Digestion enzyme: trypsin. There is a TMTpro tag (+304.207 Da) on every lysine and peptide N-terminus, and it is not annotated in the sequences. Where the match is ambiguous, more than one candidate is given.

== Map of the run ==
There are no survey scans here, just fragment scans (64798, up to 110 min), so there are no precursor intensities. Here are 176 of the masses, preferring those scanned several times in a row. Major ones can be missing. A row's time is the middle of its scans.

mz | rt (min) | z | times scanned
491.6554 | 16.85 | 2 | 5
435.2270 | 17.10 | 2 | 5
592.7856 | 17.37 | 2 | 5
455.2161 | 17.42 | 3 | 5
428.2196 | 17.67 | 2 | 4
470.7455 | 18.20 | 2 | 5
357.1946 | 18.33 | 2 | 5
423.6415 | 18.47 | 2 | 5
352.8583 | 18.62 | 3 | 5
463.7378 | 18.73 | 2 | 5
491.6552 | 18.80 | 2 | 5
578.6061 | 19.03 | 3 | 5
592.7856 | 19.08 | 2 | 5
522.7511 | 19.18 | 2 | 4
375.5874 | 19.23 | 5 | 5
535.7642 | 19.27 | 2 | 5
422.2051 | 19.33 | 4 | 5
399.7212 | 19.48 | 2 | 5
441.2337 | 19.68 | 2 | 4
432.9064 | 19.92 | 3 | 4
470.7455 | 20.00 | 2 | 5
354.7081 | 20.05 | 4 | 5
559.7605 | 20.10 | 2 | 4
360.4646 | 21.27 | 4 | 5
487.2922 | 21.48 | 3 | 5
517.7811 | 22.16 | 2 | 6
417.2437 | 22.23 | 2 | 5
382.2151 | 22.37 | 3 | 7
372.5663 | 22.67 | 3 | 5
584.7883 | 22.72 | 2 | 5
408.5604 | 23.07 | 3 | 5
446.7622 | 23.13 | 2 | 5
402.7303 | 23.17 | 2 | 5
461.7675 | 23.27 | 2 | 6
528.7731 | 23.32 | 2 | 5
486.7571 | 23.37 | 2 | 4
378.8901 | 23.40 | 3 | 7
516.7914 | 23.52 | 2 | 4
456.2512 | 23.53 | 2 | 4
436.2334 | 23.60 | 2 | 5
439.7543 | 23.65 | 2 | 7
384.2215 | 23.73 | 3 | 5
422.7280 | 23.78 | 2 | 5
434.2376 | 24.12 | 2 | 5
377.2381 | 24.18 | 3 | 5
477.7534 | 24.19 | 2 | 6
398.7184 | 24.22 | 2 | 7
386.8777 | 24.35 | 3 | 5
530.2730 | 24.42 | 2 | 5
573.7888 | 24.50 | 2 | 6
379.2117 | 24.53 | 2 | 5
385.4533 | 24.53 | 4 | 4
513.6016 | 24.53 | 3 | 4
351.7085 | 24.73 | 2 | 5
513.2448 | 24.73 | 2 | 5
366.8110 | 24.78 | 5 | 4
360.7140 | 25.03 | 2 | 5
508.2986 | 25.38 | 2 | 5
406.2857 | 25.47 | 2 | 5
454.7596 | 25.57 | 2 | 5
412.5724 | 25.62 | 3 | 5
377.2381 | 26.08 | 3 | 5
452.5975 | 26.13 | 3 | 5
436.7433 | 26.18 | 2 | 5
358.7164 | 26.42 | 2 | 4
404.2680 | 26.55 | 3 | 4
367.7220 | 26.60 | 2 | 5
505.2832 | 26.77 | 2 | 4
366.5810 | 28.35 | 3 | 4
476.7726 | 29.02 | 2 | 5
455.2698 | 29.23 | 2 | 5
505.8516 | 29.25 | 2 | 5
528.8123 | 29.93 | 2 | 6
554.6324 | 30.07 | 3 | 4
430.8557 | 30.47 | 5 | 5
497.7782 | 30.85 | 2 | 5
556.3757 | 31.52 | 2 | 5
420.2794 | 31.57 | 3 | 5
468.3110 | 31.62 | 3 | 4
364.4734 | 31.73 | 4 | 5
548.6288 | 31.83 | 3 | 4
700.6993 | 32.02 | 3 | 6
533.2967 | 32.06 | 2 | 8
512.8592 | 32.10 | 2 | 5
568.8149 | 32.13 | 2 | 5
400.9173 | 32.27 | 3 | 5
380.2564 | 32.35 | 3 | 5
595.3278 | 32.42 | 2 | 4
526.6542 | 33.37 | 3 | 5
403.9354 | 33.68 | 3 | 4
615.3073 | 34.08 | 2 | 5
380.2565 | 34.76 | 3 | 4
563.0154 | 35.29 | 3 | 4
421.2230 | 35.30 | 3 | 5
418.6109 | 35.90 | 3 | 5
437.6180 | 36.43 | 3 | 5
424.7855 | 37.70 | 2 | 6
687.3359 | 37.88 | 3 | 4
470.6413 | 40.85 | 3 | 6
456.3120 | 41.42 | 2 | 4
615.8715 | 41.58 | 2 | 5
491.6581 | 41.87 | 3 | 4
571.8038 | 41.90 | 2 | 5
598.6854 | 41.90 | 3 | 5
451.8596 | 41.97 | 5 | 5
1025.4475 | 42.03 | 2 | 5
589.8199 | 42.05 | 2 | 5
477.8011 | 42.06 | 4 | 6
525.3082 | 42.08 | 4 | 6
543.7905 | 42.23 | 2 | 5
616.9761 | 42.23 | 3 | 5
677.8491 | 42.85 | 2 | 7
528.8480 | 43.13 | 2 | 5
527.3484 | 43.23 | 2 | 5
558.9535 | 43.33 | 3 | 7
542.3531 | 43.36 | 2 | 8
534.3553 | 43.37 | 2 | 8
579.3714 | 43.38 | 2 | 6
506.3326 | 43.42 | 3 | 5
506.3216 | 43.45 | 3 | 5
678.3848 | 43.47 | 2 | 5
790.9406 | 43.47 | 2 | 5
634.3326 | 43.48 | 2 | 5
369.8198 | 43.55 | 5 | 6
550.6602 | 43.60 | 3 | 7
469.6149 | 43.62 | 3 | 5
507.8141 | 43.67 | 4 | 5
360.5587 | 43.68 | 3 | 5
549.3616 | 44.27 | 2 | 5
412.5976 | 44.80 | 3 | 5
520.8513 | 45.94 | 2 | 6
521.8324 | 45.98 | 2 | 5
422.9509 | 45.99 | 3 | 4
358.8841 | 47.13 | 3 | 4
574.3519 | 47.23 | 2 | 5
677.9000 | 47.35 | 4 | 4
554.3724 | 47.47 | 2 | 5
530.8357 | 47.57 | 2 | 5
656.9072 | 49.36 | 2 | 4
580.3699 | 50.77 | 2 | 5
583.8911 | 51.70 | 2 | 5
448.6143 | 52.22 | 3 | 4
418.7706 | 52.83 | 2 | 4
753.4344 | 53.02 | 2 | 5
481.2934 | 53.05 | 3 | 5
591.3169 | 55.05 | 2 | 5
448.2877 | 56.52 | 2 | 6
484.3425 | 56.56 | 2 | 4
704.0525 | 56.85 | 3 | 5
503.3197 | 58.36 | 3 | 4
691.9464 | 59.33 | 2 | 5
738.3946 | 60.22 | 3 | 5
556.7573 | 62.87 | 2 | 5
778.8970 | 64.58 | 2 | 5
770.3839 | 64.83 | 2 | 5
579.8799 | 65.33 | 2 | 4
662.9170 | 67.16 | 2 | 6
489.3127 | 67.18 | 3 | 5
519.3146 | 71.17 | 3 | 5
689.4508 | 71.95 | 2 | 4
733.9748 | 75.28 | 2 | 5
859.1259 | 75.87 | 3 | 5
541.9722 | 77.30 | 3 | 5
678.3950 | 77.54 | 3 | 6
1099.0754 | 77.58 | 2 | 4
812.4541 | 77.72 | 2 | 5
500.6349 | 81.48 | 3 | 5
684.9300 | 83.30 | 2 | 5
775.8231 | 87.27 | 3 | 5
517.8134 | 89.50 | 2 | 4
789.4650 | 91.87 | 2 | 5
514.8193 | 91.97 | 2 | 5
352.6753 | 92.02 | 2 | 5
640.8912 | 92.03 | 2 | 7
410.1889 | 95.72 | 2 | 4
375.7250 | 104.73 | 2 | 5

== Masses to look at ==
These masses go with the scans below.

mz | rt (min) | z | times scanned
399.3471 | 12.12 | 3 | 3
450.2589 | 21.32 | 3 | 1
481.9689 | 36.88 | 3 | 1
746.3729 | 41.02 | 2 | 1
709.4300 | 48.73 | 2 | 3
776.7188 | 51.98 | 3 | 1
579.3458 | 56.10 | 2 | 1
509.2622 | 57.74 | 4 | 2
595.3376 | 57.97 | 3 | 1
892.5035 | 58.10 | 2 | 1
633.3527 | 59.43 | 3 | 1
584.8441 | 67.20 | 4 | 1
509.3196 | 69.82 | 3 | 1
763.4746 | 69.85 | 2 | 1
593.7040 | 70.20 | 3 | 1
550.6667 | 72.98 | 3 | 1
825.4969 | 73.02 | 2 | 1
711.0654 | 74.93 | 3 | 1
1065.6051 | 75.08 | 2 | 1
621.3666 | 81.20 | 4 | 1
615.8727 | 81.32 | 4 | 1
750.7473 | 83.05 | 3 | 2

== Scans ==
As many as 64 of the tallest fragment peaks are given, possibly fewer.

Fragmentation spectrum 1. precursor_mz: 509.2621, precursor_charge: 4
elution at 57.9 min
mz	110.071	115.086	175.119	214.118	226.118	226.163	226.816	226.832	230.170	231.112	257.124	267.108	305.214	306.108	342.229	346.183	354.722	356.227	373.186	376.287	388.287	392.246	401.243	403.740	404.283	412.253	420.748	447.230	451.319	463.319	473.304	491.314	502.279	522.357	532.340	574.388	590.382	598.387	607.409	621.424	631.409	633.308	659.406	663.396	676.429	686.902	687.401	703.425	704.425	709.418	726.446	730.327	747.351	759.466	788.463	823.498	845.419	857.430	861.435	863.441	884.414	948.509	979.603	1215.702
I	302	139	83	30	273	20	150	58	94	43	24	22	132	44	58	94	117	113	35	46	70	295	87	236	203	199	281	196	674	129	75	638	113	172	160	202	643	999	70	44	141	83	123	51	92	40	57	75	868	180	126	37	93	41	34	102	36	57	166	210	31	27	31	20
Ions assigned: 110.07 [immonium H] | 175.12 [y_1] | 305.21 [whole tag] | 346.18 [y_3] | 356.23 [b_4 2+] | 376.29 [a_1] | 404.28 [b_1] | 420.75 [b_5 2+] | 447.23 [y_4] | 502.28 [b_6 2+] | 574.39 [b_3] | 633.31 [y_5] | 730.33 [y_6-NH3] | 747.35 [y_6] | 884.41 [y_7]
Sequence: VIGHEYFHNWTGNR
Confidence in the match: almost certain
Probably co-isolated: SVVNPQFK (3+), giving 451.32 [y_1] | 491.31 [b_2] | 590.38 [b_3] | 598.39 [y_2] | 704.43 [b_4] | 726.45 [y_3] | 823.50 [y_4]

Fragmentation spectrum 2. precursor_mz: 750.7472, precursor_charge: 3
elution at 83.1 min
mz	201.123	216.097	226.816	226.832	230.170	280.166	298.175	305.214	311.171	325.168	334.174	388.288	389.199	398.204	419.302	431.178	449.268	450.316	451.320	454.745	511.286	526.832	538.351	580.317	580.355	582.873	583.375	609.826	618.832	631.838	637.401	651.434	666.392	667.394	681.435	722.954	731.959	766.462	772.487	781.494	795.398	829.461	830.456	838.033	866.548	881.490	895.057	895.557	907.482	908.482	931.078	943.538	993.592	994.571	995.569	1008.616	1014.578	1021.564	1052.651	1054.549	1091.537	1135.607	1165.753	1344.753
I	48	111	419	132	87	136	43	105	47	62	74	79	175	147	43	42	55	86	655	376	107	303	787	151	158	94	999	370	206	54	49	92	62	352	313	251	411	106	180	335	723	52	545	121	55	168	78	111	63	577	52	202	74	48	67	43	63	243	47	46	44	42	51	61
Ions assigned: 305.21 [whole tag] | 449.27 [b_2] | 451.32 [y_1] | 667.39 [y_3] | 795.40 [b_5] | 830.46 [y_4] | 908.48 [b_6] | 943.54 [y_5] | 1014.58 [y_6] | 1021.56 [b_7] | 1135.61 [b_8]
Sequence: GSMSQLINTAIYSEK
Confidence in the match: almost certain
Probably co-isolated: ESVKIPVTVLGGAGSLDDISK (4+), giving 538.35 [y_2] | 651.43 [y_3] | 766.46 [y_4] | 881.49 [y_5] | 994.57 [y_6] | 1052.65 [b_4]

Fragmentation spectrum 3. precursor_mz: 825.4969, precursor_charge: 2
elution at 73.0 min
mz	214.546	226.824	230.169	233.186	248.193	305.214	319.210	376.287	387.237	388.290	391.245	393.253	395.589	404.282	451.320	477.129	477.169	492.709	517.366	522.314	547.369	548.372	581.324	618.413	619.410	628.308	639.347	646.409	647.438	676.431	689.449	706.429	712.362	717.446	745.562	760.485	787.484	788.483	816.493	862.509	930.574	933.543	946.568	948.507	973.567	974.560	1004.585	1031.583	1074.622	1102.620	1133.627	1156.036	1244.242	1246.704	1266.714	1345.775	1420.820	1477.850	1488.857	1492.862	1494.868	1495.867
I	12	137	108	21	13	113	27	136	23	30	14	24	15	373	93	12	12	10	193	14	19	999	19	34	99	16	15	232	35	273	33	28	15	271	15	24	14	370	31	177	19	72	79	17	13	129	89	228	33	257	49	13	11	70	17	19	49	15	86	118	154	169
Ions assigned: 305.21 [whole tag] | 376.29 [a_1] | 404.28 [b_1] | 451.32 [y_1] | 517.37 [b_2] | 548.37 [y_2] | 618.41 [a_3] | 619.41 [y_3] | 646.41 [b_3] | 676.43 [y_4] | 689.45 [a_4] | 717.45 [b_4] | 760.49 [a_5] | 788.48 [b_5] | 816.49 [parent-H2O 2+] | 862.51 [y_5] | 933.54 [y_6] | 946.57 [a_6] | 974.56 [b_6] | 1004.59 [y_7] | 1031.58 [b_7] | 1074.62 [a_8] | 1102.62 [b_8] | 1133.63 [y_8] | 1246.70 [y_9]
Sequence: VIEAAWGAPK
Confidence in the match: almost certain

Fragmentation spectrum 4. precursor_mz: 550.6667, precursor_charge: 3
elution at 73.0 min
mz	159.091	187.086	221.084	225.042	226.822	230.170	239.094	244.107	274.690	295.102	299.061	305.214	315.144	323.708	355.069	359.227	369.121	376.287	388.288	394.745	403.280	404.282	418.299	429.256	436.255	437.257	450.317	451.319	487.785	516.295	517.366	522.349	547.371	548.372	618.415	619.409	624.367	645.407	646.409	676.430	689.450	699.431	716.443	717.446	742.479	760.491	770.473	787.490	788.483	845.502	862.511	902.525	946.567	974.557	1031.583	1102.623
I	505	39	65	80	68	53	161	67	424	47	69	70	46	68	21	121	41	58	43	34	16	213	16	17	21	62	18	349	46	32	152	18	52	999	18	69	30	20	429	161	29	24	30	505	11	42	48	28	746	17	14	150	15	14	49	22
Same neutral mass as scan 3, in a different charge state and at about the same time. Shared peaks include scan 3's b_6, b_7, b_8, y_1, y_2, y_3, y_4 and y_5.
Ions assigned: 159.09 [immonium W] | 244.11 [internal-WG] | 274.69 [y_2 2+] | 305.21 [whole tag] | 315.14 [internal-AWG] | 376.29 [a_1] | 404.28 [b_1] | 451.32 [y_1] | 517.37 [b_2] | 548.37 [y_2] | 618.42 [a_3] | 619.41 [y_3] | 646.41 [b_3] | 676.43 [y_4] | 689.45 [a_4] | 699.43 [b_4-H2O] | 717.45 [b_4] | 760.49 [a_5] | 770.47 [b_5-H2O] | 788.48 [b_5] | 862.51 [y_5] | 946.57 [a_6] | 974.56 [b_6] | 1031.58 [b_7] | 1102.62 [b_8]
Sequence: VIEAAWGAPK
Confidence in the match: almost certain

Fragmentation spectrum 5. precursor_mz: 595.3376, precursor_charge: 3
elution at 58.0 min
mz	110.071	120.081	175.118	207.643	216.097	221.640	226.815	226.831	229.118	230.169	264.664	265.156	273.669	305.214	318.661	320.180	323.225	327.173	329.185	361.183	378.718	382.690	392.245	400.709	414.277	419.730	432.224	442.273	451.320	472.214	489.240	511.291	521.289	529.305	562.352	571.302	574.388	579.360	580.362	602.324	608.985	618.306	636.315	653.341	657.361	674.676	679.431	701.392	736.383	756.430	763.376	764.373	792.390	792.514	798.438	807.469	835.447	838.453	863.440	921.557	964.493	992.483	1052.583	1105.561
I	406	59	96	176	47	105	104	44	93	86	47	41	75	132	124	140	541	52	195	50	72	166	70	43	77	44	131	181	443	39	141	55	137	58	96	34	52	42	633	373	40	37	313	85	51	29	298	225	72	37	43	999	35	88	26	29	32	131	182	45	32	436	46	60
Ions assigned: 229.12 [internal-VE] | 305.21 [whole tag] | 392.25 [b_1] | 451.32 [y_1] | 521.29 [b_2] | 562.35 [y_2-H2O] | 580.36 [y_2] | 618.31 [b_3-H2O] | 636.32 [b_3] | 679.43 [y_3] | 736.38 [a_4] | 764.37 [b_4] | 792.51 [y_4] | 835.45 [a_5] | 863.44 [b_5] | 921.56 [y_5] | 964.49 [a_6] | 992.48 [b_6] | 1105.56 [b_7]
Sequence: SEDQVELVEK
Confidence in the match: almost certain

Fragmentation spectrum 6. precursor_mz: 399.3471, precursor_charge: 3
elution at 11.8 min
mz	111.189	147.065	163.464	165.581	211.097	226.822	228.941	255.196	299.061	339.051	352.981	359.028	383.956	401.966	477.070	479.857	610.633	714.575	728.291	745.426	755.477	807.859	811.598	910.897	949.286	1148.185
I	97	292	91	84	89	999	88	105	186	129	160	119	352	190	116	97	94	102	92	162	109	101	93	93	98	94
Ions assigned: -
Sequence: not identified

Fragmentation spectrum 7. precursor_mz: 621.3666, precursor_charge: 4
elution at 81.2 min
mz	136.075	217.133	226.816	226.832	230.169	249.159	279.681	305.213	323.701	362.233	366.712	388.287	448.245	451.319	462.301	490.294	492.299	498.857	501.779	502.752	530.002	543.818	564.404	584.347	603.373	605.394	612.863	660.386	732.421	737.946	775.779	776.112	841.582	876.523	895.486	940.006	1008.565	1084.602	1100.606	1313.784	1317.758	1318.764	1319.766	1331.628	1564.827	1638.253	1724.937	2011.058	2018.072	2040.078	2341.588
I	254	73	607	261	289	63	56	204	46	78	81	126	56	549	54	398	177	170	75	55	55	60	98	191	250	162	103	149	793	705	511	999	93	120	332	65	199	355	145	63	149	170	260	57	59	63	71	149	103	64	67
Ions assigned: 136.08 [immonium Y] | 305.21 [whole tag] | 362.23 [b_1] | 451.32 [y_1] | 462.30 [a_2] | 490.29 [b_2] | 492.30 [y_7 3+] | 498.86 [y_3 2+] | 530.00 [y_8 3+] | 564.40 [y_2] | 584.35 [y_9 3+] | 603.37 [b_3] | 732.42 [b_4] | 737.95 [y_7 2+] | 895.49 [b_5] | 1008.57 [b_6]
Sequence: GQIEYIPFPDKLK, carrying a sodium ion in place of a proton (+21.982 Da) at an undetermined site
Confidence in the match: highly likely

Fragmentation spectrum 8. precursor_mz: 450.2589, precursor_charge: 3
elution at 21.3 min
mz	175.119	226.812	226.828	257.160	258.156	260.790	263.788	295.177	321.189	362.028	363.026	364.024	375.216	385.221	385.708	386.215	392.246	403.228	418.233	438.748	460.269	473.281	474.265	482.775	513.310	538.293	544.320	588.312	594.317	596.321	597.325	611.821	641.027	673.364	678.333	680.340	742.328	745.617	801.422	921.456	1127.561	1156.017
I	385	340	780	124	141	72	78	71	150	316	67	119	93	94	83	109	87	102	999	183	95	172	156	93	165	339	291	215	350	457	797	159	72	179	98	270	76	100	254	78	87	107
Ions assigned: 175.12 [y_1] | 257.16 [y_2-NH3] | 385.22 [y_3-NH3] | 392.25 [b_1] | 403.23 [b_4 2+] | 438.75 [b_5 2+] | 473.28 [y_4] | 474.27 [b_6 2+] | 538.29 [b_7 2+] | 544.32 [y_5] | 673.36 [y_6] | 801.42 [y_7]
Sequence: SRQEAAQVR
Confidence in the match: almost certain

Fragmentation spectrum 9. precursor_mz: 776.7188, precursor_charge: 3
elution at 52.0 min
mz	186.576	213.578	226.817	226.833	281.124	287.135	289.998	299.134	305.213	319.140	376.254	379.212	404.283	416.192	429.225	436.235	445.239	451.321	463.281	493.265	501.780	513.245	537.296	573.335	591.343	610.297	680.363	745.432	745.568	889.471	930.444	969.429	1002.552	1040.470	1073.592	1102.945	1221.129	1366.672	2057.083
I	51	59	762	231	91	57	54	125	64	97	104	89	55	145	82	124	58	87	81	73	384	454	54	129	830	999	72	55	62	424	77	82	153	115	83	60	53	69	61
Ions assigned: 281.12 [internal-PSN-H2O] | 287.14 [internal-ASQ] | 299.13 [internal-PSN] | 305.21 [whole tag] | 319.14 [y_2] | 376.25 [b_1] | 416.19 [y_3] | 429.23 [internal-PPPH] | 463.28 [b_2] | 513.25 [y_4] | 573.34 [b_3-H2O] | 591.34 [b_3] | 610.30 [y_5] | 889.47 [b_6] | 969.43 [y_8] | 1002.55 [b_7] | 1040.47 [y_9] | 1073.59 [b_8]
Sequence: ASQPSNIASQAEETPPPHY
Confidence in the match: almost certain

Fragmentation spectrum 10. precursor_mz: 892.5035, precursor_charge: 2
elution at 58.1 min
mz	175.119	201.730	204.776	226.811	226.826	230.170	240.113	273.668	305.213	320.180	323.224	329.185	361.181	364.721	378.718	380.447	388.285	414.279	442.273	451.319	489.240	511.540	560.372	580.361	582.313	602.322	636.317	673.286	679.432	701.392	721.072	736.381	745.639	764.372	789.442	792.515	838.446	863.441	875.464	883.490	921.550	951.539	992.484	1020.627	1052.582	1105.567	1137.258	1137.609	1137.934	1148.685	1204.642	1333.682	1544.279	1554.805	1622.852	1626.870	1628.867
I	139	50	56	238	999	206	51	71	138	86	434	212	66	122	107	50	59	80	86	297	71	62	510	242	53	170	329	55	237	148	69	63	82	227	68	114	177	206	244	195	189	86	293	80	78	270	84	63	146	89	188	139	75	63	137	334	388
The same neutral mass as scan 5, in a different charge state and at about the same time. Recurring here: scan 5's b_5, b_6, b_7, y_1, y_2, y_3, y_4 and y_5.
Ions assigned: 305.21 [whole tag] | 451.32 [y_1] | 580.36 [y_2] | 636.32 [b_3] | 679.43 [y_3] | 736.38 [a_4] | 764.37 [b_4] | 792.52 [y_4] | 863.44 [b_5] | 883.49 [parent-H2O 2+] | 921.55 [y_5] | 992.48 [b_6] | 1020.63 [y_6] | 1105.57 [b_7] | 1148.69 [y_7] | 1204.64 [b_8] | 1333.68 [b_9]
Sequence: SEDQVELVEK
Confidence in the match: almost certain

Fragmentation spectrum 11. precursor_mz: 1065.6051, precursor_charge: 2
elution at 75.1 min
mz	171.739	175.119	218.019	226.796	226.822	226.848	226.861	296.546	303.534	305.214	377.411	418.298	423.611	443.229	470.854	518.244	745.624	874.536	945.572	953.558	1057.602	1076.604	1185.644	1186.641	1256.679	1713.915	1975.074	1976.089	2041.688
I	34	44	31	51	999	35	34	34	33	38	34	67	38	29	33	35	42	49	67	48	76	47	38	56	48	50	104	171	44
Ions assigned: 175.12 [y_1] | 305.21 [whole tag] | 418.30 [b_1] | 874.54 [b_5] | 945.57 [b_6] | 953.56 [y_8] | 1076.60 [b_7] | 1185.64 [y_10] | 1256.68 [y_11]
Sequence: LSQQLAMTPQLQQAIR
Confidence in the match: highly likely

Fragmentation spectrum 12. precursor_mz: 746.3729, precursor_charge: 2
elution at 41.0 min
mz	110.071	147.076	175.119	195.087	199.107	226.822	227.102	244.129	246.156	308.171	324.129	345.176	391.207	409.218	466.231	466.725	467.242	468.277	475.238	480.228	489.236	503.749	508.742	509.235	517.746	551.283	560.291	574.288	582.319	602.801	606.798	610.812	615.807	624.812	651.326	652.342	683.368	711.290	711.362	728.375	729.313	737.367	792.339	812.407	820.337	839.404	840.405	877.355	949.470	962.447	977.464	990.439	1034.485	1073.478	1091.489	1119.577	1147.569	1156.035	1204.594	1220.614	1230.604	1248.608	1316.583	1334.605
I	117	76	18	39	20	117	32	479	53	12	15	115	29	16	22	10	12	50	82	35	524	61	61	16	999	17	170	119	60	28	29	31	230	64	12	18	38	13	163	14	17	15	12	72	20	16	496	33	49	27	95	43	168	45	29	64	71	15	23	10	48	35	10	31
Ions assigned: 110.07 [immonium H] | 147.08 [y_1] | 195.09 [internal-HG] | 199.11 [internal-TP] | 227.10 [y_2-NH3] | 244.13 [y_2] | 308.17 [internal-HGI] | 324.13 [internal-EHG] | 345.18 [y_3] | 409.22 [internal-HGIT] | 468.28 [b_1] | 480.23 [b_5-H2O 2+] | 489.24 [b_5 2+] | 508.74 [b_6-H2O 2+] | 509.24 [b_6-NH3 2+] | 517.75 [b_6 2+] | 574.29 [b_7 2+] | 582.32 [b_2] | 615.81 [b_8-H2O 2+] | 624.81 [b_8 2+] | 652.34 [y_6] | 683.37 [a_3] | 711.36 [b_3] | 737.37 [parent-H2O 2+] | 812.41 [a_4] | 840.41 [b_4] | 949.47 [a_5] | 977.46 [b_5] | 1034.49 [b_6] | 1119.58 [a_7] | 1147.57 [b_7] | 1220.61 [a_8] | 1230.60 [b_8-H2O] | 1248.61 [b_8]
Sequence: YNEEHGITPQ
Confidence in the match: almost certain

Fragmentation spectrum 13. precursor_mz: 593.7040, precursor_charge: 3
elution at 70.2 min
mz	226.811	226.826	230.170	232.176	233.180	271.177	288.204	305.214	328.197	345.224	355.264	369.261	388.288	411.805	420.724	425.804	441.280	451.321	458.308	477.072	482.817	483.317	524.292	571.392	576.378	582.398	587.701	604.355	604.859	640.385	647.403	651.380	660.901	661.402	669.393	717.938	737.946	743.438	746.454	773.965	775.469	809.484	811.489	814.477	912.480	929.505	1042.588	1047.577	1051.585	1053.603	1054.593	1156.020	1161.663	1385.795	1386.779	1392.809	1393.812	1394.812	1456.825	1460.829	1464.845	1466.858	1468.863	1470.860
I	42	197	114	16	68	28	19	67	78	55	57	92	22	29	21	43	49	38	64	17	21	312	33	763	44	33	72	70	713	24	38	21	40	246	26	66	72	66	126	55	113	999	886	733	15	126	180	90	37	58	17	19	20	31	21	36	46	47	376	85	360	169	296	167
Ions assigned: 271.18 [y_2-NH3] | 288.20 [y_2] | 305.21 [whole tag] | 328.20 [y_3-NH3] | 345.22 [y_3] | 369.26 [b_1 2+] | 425.80 [b_2 2+] | 441.28 [y_4-NH3] | 458.31 [y_4] | 483.32 [b_3 2+] | 571.39 [y_5] | 587.70 [parent-H2O 3+] | 604.86 [b_6 2+] | 661.40 [b_7 2+] | 669.39 [y_6-NH3] | 717.94 [b_8 2+] | 737.95 [b_9-NH3 2+] | 743.44 [y_7] | 746.45 [b_9 2+] | 814.48 [y_8] | 912.48 [y_9-NH3] | 929.51 [y_9] | 1042.59 [y_10]
Sequence: KLDAGDIIGIR
Confidence in the match: almost certain

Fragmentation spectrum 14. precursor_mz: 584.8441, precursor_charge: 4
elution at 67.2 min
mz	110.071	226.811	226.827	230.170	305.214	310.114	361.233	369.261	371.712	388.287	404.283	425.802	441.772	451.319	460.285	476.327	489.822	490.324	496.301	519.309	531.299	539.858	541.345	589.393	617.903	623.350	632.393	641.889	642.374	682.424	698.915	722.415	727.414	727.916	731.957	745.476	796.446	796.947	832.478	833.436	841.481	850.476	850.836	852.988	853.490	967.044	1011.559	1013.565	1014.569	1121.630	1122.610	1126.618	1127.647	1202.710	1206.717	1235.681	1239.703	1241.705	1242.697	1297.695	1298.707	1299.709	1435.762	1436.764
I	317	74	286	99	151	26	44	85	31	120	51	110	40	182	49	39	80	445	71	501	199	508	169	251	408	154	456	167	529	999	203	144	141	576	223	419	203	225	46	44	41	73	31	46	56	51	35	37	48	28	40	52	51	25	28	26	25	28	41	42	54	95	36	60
Ions assigned: 110.07 [immonium H] | 305.21 [whole tag] | 310.11 [internal-HGD] | 404.28 [b_1] | 441.77 [b_5 2+] | 460.29 [y_4] | 496.30 [b_8 3+] | 519.31 [b_2] | 531.30 [y_11 3+] | 623.35 [y_5] | 632.39 [b_3] | 641.89 [y_8 2+] | 722.42 [y_6] | 727.92 [y_10 2+] | 745.48 [b_4] | 796.45 [y_11 2+] | 796.95 [y_11 2+ iso1] | 850.48 [y_7] | 852.99 [y_12 2+] | 853.49 [y_12 2+ iso1] | 967.04 [y_14 2+]
Sequence: VDLLHGDKQVYTLAR
Confidence in the match: almost certain

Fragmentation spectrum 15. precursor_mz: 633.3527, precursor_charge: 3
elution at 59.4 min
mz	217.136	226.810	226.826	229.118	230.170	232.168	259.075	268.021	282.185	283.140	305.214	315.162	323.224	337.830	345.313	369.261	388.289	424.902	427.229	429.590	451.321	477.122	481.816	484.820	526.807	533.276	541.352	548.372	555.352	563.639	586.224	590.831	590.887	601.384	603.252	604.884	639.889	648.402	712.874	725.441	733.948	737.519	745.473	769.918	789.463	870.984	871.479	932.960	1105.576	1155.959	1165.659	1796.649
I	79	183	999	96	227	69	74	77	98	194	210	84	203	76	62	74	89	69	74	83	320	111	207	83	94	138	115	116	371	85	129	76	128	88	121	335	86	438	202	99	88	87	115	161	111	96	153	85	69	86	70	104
Ions assigned: 283.14 [internal-PGQ] | 305.21 [whole tag] | 369.26 [b_1 2+] | 481.82 [b_3 2+] | 555.35 [b_4 2+] | 586.22 [y_6-NH3] | 603.25 [y_6] | 604.88 [b_5 2+] | 639.89 [b_6-NH3 2+] | 648.40 [b_6 2+] | 725.44 [b_8 2+] | 737.52 [b_1] | 789.46 [b_9 2+]
Sequence: KPQFVSPGQMGN
Confidence in the match: almost certain

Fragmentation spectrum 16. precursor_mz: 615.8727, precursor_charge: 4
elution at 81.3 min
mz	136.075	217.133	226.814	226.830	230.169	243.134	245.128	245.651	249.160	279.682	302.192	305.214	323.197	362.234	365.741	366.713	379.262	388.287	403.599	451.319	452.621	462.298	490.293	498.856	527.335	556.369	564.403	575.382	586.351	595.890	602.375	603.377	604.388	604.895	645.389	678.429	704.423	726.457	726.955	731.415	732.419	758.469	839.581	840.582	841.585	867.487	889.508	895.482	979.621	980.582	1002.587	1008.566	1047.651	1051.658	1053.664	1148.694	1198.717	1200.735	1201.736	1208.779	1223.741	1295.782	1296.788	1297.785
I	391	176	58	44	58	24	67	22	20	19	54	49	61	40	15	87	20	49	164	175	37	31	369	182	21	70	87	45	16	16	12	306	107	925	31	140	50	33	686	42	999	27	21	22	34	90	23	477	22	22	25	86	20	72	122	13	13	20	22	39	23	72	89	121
Relative to scan 7, the neutral mass is about 21.98 Da lighter. The peaks in common include scan 7's b_2, b_3, b_4, b_5, b_6, y_1, y_2 and y_3 2+. Moved by the same mass, divided by the ion's charge: scan 7's y_7 2+ to 726.96.
Ions assigned: 136.08 [immonium Y] | 217.13 [internal-PF-CO] | 243.13 [internal-IE] | 245.13 [internal-PF] | 305.21 [whole tag] | 362.23 [b_1] | 403.60 [y_5 3+] | 451.32 [y_1] | 452.62 [y_6 3+] | 462.30 [a_2] | 490.29 [b_2] | 498.86 [y_3 2+] | 556.37 [y_4 2+] | 564.40 [y_2] | 575.38 [a_3] | 586.35 [b_3-NH3] | 595.89 [y_5-H2O 2+] | 603.38 [b_3] | 604.90 [y_5 2+] | 645.39 [internal-PDK] | 678.43 [y_6 2+] | 704.42 [a_4] | 726.96 [y_7 2+] | 732.42 [b_4] | 758.47 [internal-PDKL] | 867.49 [a_5] | 889.51 [internal-PFPDK] | 895.48 [b_5] | 1002.59 [internal-PFPDKL] | 1008.57 [b_6] | 1208.78 [y_5]
Sequence: GQIEYIPFPDKLK
Confidence in the match: almost certain

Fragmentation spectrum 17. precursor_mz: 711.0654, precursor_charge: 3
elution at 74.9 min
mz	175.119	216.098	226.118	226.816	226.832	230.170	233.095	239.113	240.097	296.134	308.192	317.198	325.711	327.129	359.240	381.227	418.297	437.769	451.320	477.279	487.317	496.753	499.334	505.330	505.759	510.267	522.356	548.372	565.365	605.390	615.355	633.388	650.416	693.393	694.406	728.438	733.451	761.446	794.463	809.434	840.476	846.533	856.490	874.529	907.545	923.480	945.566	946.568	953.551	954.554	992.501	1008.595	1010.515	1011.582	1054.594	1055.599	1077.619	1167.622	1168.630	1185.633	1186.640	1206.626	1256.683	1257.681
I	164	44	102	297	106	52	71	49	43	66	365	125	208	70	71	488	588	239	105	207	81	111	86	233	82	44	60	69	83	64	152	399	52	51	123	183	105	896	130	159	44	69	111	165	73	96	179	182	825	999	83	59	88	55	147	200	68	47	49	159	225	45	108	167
Ions assigned: 175.12 [y_1] | 216.10 [internal-SQ] | 226.12 [internal-PQ] | 233.10 [internal-MT] | 359.24 [y_3] | 418.30 [b_1] | 477.28 [y_8 2+] | 487.32 [b_2-H2O] | 505.33 [b_2] | 605.39 [a_3] | 615.36 [y_5] | 633.39 [b_3] | 728.44 [y_6] | 733.45 [a_4] | 761.45 [b_4] | 846.53 [a_5] | 856.49 [y_7] | 874.53 [b_5] | 945.57 [b_6] | 946.57 [b_6 iso1] | 953.55 [y_8] | 954.55 [y_8 iso1] | 1054.59 [y_9] | 1055.60 [y_9 iso1] | 1167.62 [y_10-H2O] | 1168.63 [y_10-H2O iso1] | 1185.63 [y_10] | 1186.64 [y_10 iso1] | 1256.68 [y_11] | 1257.68 [b_9-NH3]
Sequence: LSQQLAMTPQLQQAIR at M+1
Confidence in the match: highly likely

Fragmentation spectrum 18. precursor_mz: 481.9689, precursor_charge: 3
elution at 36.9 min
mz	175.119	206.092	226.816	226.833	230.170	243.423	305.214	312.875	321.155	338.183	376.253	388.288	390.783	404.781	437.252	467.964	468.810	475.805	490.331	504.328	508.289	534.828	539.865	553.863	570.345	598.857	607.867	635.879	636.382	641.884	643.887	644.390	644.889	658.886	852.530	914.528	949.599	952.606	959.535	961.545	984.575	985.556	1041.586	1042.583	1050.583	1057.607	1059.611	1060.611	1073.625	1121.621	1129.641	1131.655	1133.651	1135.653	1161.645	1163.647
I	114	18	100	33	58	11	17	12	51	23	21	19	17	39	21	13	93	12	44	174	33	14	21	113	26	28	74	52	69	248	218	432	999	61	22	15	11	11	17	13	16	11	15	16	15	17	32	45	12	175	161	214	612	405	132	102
Ions assigned: 175.12 [y_1] | 305.21 [whole tag] | 321.16 [y_2-NH3] | 338.18 [y_2] | 376.25 [b_1] | 404.78 [b_2 2+] | 437.25 [y_3] | 468.81 [b_3 2+] | 504.33 [b_4 2+] | 508.29 [y_4] | 534.83 [y_6 2+] | 553.86 [b_5 2+]
Sequence: AKQAVYR
Confidence in the match: highly likely

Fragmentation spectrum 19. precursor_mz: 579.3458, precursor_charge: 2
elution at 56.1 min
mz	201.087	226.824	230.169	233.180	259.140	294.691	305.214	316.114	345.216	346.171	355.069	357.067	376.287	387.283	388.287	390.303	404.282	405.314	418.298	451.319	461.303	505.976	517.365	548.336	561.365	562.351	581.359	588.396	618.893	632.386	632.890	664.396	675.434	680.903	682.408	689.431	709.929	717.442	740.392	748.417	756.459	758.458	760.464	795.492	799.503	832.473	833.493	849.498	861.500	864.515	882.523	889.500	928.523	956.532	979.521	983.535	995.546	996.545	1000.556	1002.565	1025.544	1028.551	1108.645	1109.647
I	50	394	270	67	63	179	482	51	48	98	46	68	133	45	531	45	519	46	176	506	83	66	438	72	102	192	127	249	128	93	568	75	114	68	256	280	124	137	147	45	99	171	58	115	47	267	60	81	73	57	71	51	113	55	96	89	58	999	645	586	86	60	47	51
Ions assigned: 259.14 [y_2-NH3] | 305.21 [whole tag] | 346.17 [y_3-NH3] | 390.30 [a_1] | 418.30 [b_1] | 581.36 [b_2] | 664.40 [b_3-H2O] | 682.41 [b_3] | 740.39 [y_6] | 795.49 [b_4] | 864.52 [b_5-H2O] | 882.52 [b_5]
Sequence: LYTISTR
Confidence in the match: highly likely

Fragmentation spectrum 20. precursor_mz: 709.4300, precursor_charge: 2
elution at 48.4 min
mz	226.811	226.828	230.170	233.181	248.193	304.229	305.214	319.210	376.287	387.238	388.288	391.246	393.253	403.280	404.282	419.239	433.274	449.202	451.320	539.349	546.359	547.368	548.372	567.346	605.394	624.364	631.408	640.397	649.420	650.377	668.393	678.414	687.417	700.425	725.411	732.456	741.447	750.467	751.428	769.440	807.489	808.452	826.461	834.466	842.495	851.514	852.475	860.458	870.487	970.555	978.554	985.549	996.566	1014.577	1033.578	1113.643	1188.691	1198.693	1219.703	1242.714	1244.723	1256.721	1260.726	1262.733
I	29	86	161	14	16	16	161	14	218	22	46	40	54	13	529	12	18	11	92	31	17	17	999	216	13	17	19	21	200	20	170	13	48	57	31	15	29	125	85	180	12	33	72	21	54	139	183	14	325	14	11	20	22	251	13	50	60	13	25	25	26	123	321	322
Ions assigned: 305.21 [whole tag] | 376.29 [a_1] | 404.28 [b_1] | 451.32 [y_1] | 539.35 [a_2] | 548.37 [y_2] | 567.35 [b_2] | 631.41 [y_3-H2O] | 640.40 [a_3] | 649.42 [y_3] | 650.38 [b_3-H2O] | 668.39 [b_3] | 700.43 [parent-H2O 2+] | 732.46 [y_4-H2O] | 741.45 [a_4] | 750.47 [y_4] | 751.43 [b_4-H2O] | 769.44 [b_4] | 842.50 [a_5] | 851.51 [y_5] | 852.48 [b_5-H2O] | 870.49 [b_5] | 996.57 [y_6-H2O] | 1014.58 [y_6]
Sequence: VYTTTPK
Confidence in the match: almost certain

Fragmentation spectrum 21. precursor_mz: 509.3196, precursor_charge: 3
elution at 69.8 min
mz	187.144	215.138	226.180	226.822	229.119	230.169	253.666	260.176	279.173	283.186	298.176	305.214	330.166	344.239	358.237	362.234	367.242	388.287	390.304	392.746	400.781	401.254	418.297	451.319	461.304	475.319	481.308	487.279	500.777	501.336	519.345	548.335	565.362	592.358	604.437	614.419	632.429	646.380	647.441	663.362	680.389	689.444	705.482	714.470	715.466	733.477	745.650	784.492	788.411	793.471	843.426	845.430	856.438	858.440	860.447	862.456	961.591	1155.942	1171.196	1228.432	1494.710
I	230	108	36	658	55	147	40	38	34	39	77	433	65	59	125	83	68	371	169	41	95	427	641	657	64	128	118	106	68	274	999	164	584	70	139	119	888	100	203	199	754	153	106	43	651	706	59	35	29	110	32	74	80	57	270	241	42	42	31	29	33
Ions assigned: 187.14 [internal-TL-CO] | 215.14 [internal-TL] | 229.12 [internal-ID] | 283.19 [y_2 2+] | 305.21 [whole tag] | 330.17 [internal-TID] | 390.30 [a_1] | 418.30 [b_1] | 451.32 [y_1] | 501.34 [b_2-H2O] | 519.35 [b_2] | 548.34 [y_2-NH3] | 565.36 [y_2] | 604.44 [a_3] | 614.42 [b_3-H2O] | 632.43 [b_3] | 663.36 [y_3-NH3] | 680.39 [y_3] | 705.48 [a_4] | 715.47 [b_4-H2O] | 733.48 [b_4] | 793.47 [y_4] | 961.59 [b_6]
Sequence: ITLTIDNK
Confidence in the match: almost certain

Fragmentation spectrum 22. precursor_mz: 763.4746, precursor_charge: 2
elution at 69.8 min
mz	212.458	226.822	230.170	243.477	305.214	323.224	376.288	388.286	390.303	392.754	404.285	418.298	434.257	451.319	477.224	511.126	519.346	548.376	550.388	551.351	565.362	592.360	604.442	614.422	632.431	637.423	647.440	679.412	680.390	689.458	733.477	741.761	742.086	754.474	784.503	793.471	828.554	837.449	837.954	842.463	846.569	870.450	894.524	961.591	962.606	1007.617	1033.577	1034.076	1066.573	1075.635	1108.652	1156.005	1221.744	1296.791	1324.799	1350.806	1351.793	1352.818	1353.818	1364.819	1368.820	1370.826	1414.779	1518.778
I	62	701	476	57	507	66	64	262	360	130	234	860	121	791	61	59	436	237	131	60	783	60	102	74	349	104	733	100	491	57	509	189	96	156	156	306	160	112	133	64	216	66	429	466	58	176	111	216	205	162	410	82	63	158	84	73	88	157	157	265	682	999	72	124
The same neutral mass as scan 21, in a different charge state and at about the same time. Recurring here: that scan's b_2, b_3, b_4, b_6, y_1, y_2, y_3 and y_4.
Ions assigned: 305.21 [whole tag] | 390.30 [a_1] | 418.30 [b_1] | 451.32 [y_1] | 519.35 [b_2] | 565.36 [y_2] | 614.42 [b_3-H2O] | 632.43 [b_3] | 680.39 [y_3] | 733.48 [b_4] | 754.47 [parent-H2O 2+] | 793.47 [y_4] | 828.55 [b_5-H2O] | 846.57 [b_5] | 894.52 [y_5] | 961.59 [b_6] | 1075.64 [b_7] | 1108.65 [y_7]
Sequence: ITLTIDNK
Confidence in the match: almost certain

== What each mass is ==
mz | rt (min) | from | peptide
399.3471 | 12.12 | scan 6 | unknown
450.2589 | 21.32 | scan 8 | SRQEAAQVR
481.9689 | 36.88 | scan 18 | AKQAVYR
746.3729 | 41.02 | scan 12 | YNEEHGITPQ
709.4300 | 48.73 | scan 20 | VYTTTPK
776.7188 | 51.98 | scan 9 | ASQPSNIASQAEETPPPHY
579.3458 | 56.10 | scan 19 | LYTISTR
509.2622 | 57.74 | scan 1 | VIGHEYFHNWTGNR
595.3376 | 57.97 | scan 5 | SEDQVELVEK
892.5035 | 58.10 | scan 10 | SEDQVELVEK
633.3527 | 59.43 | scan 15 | KPQFVSPGQMGN
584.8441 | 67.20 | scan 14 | VDLLHGDKQVYTLAR
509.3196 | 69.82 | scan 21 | ITLTIDNK
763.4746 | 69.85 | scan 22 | ITLTIDNK
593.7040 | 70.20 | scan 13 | KLDAGDIIGIR
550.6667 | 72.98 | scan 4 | VIEAAWGAPK
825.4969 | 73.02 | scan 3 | VIEAAWGAPK
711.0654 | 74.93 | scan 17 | LSQQLAMTPQLQQAIR at M+1
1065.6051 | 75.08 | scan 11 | LSQQLAMTPQLQQAIR
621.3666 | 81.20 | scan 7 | GQIEYIPFPDKLK, carrying a sodium ion in place of a proton (+21.982 Da) at an undetermined site
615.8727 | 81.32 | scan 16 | GQIEYIPFPDKLK
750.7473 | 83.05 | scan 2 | GSMSQLINTAIYSEK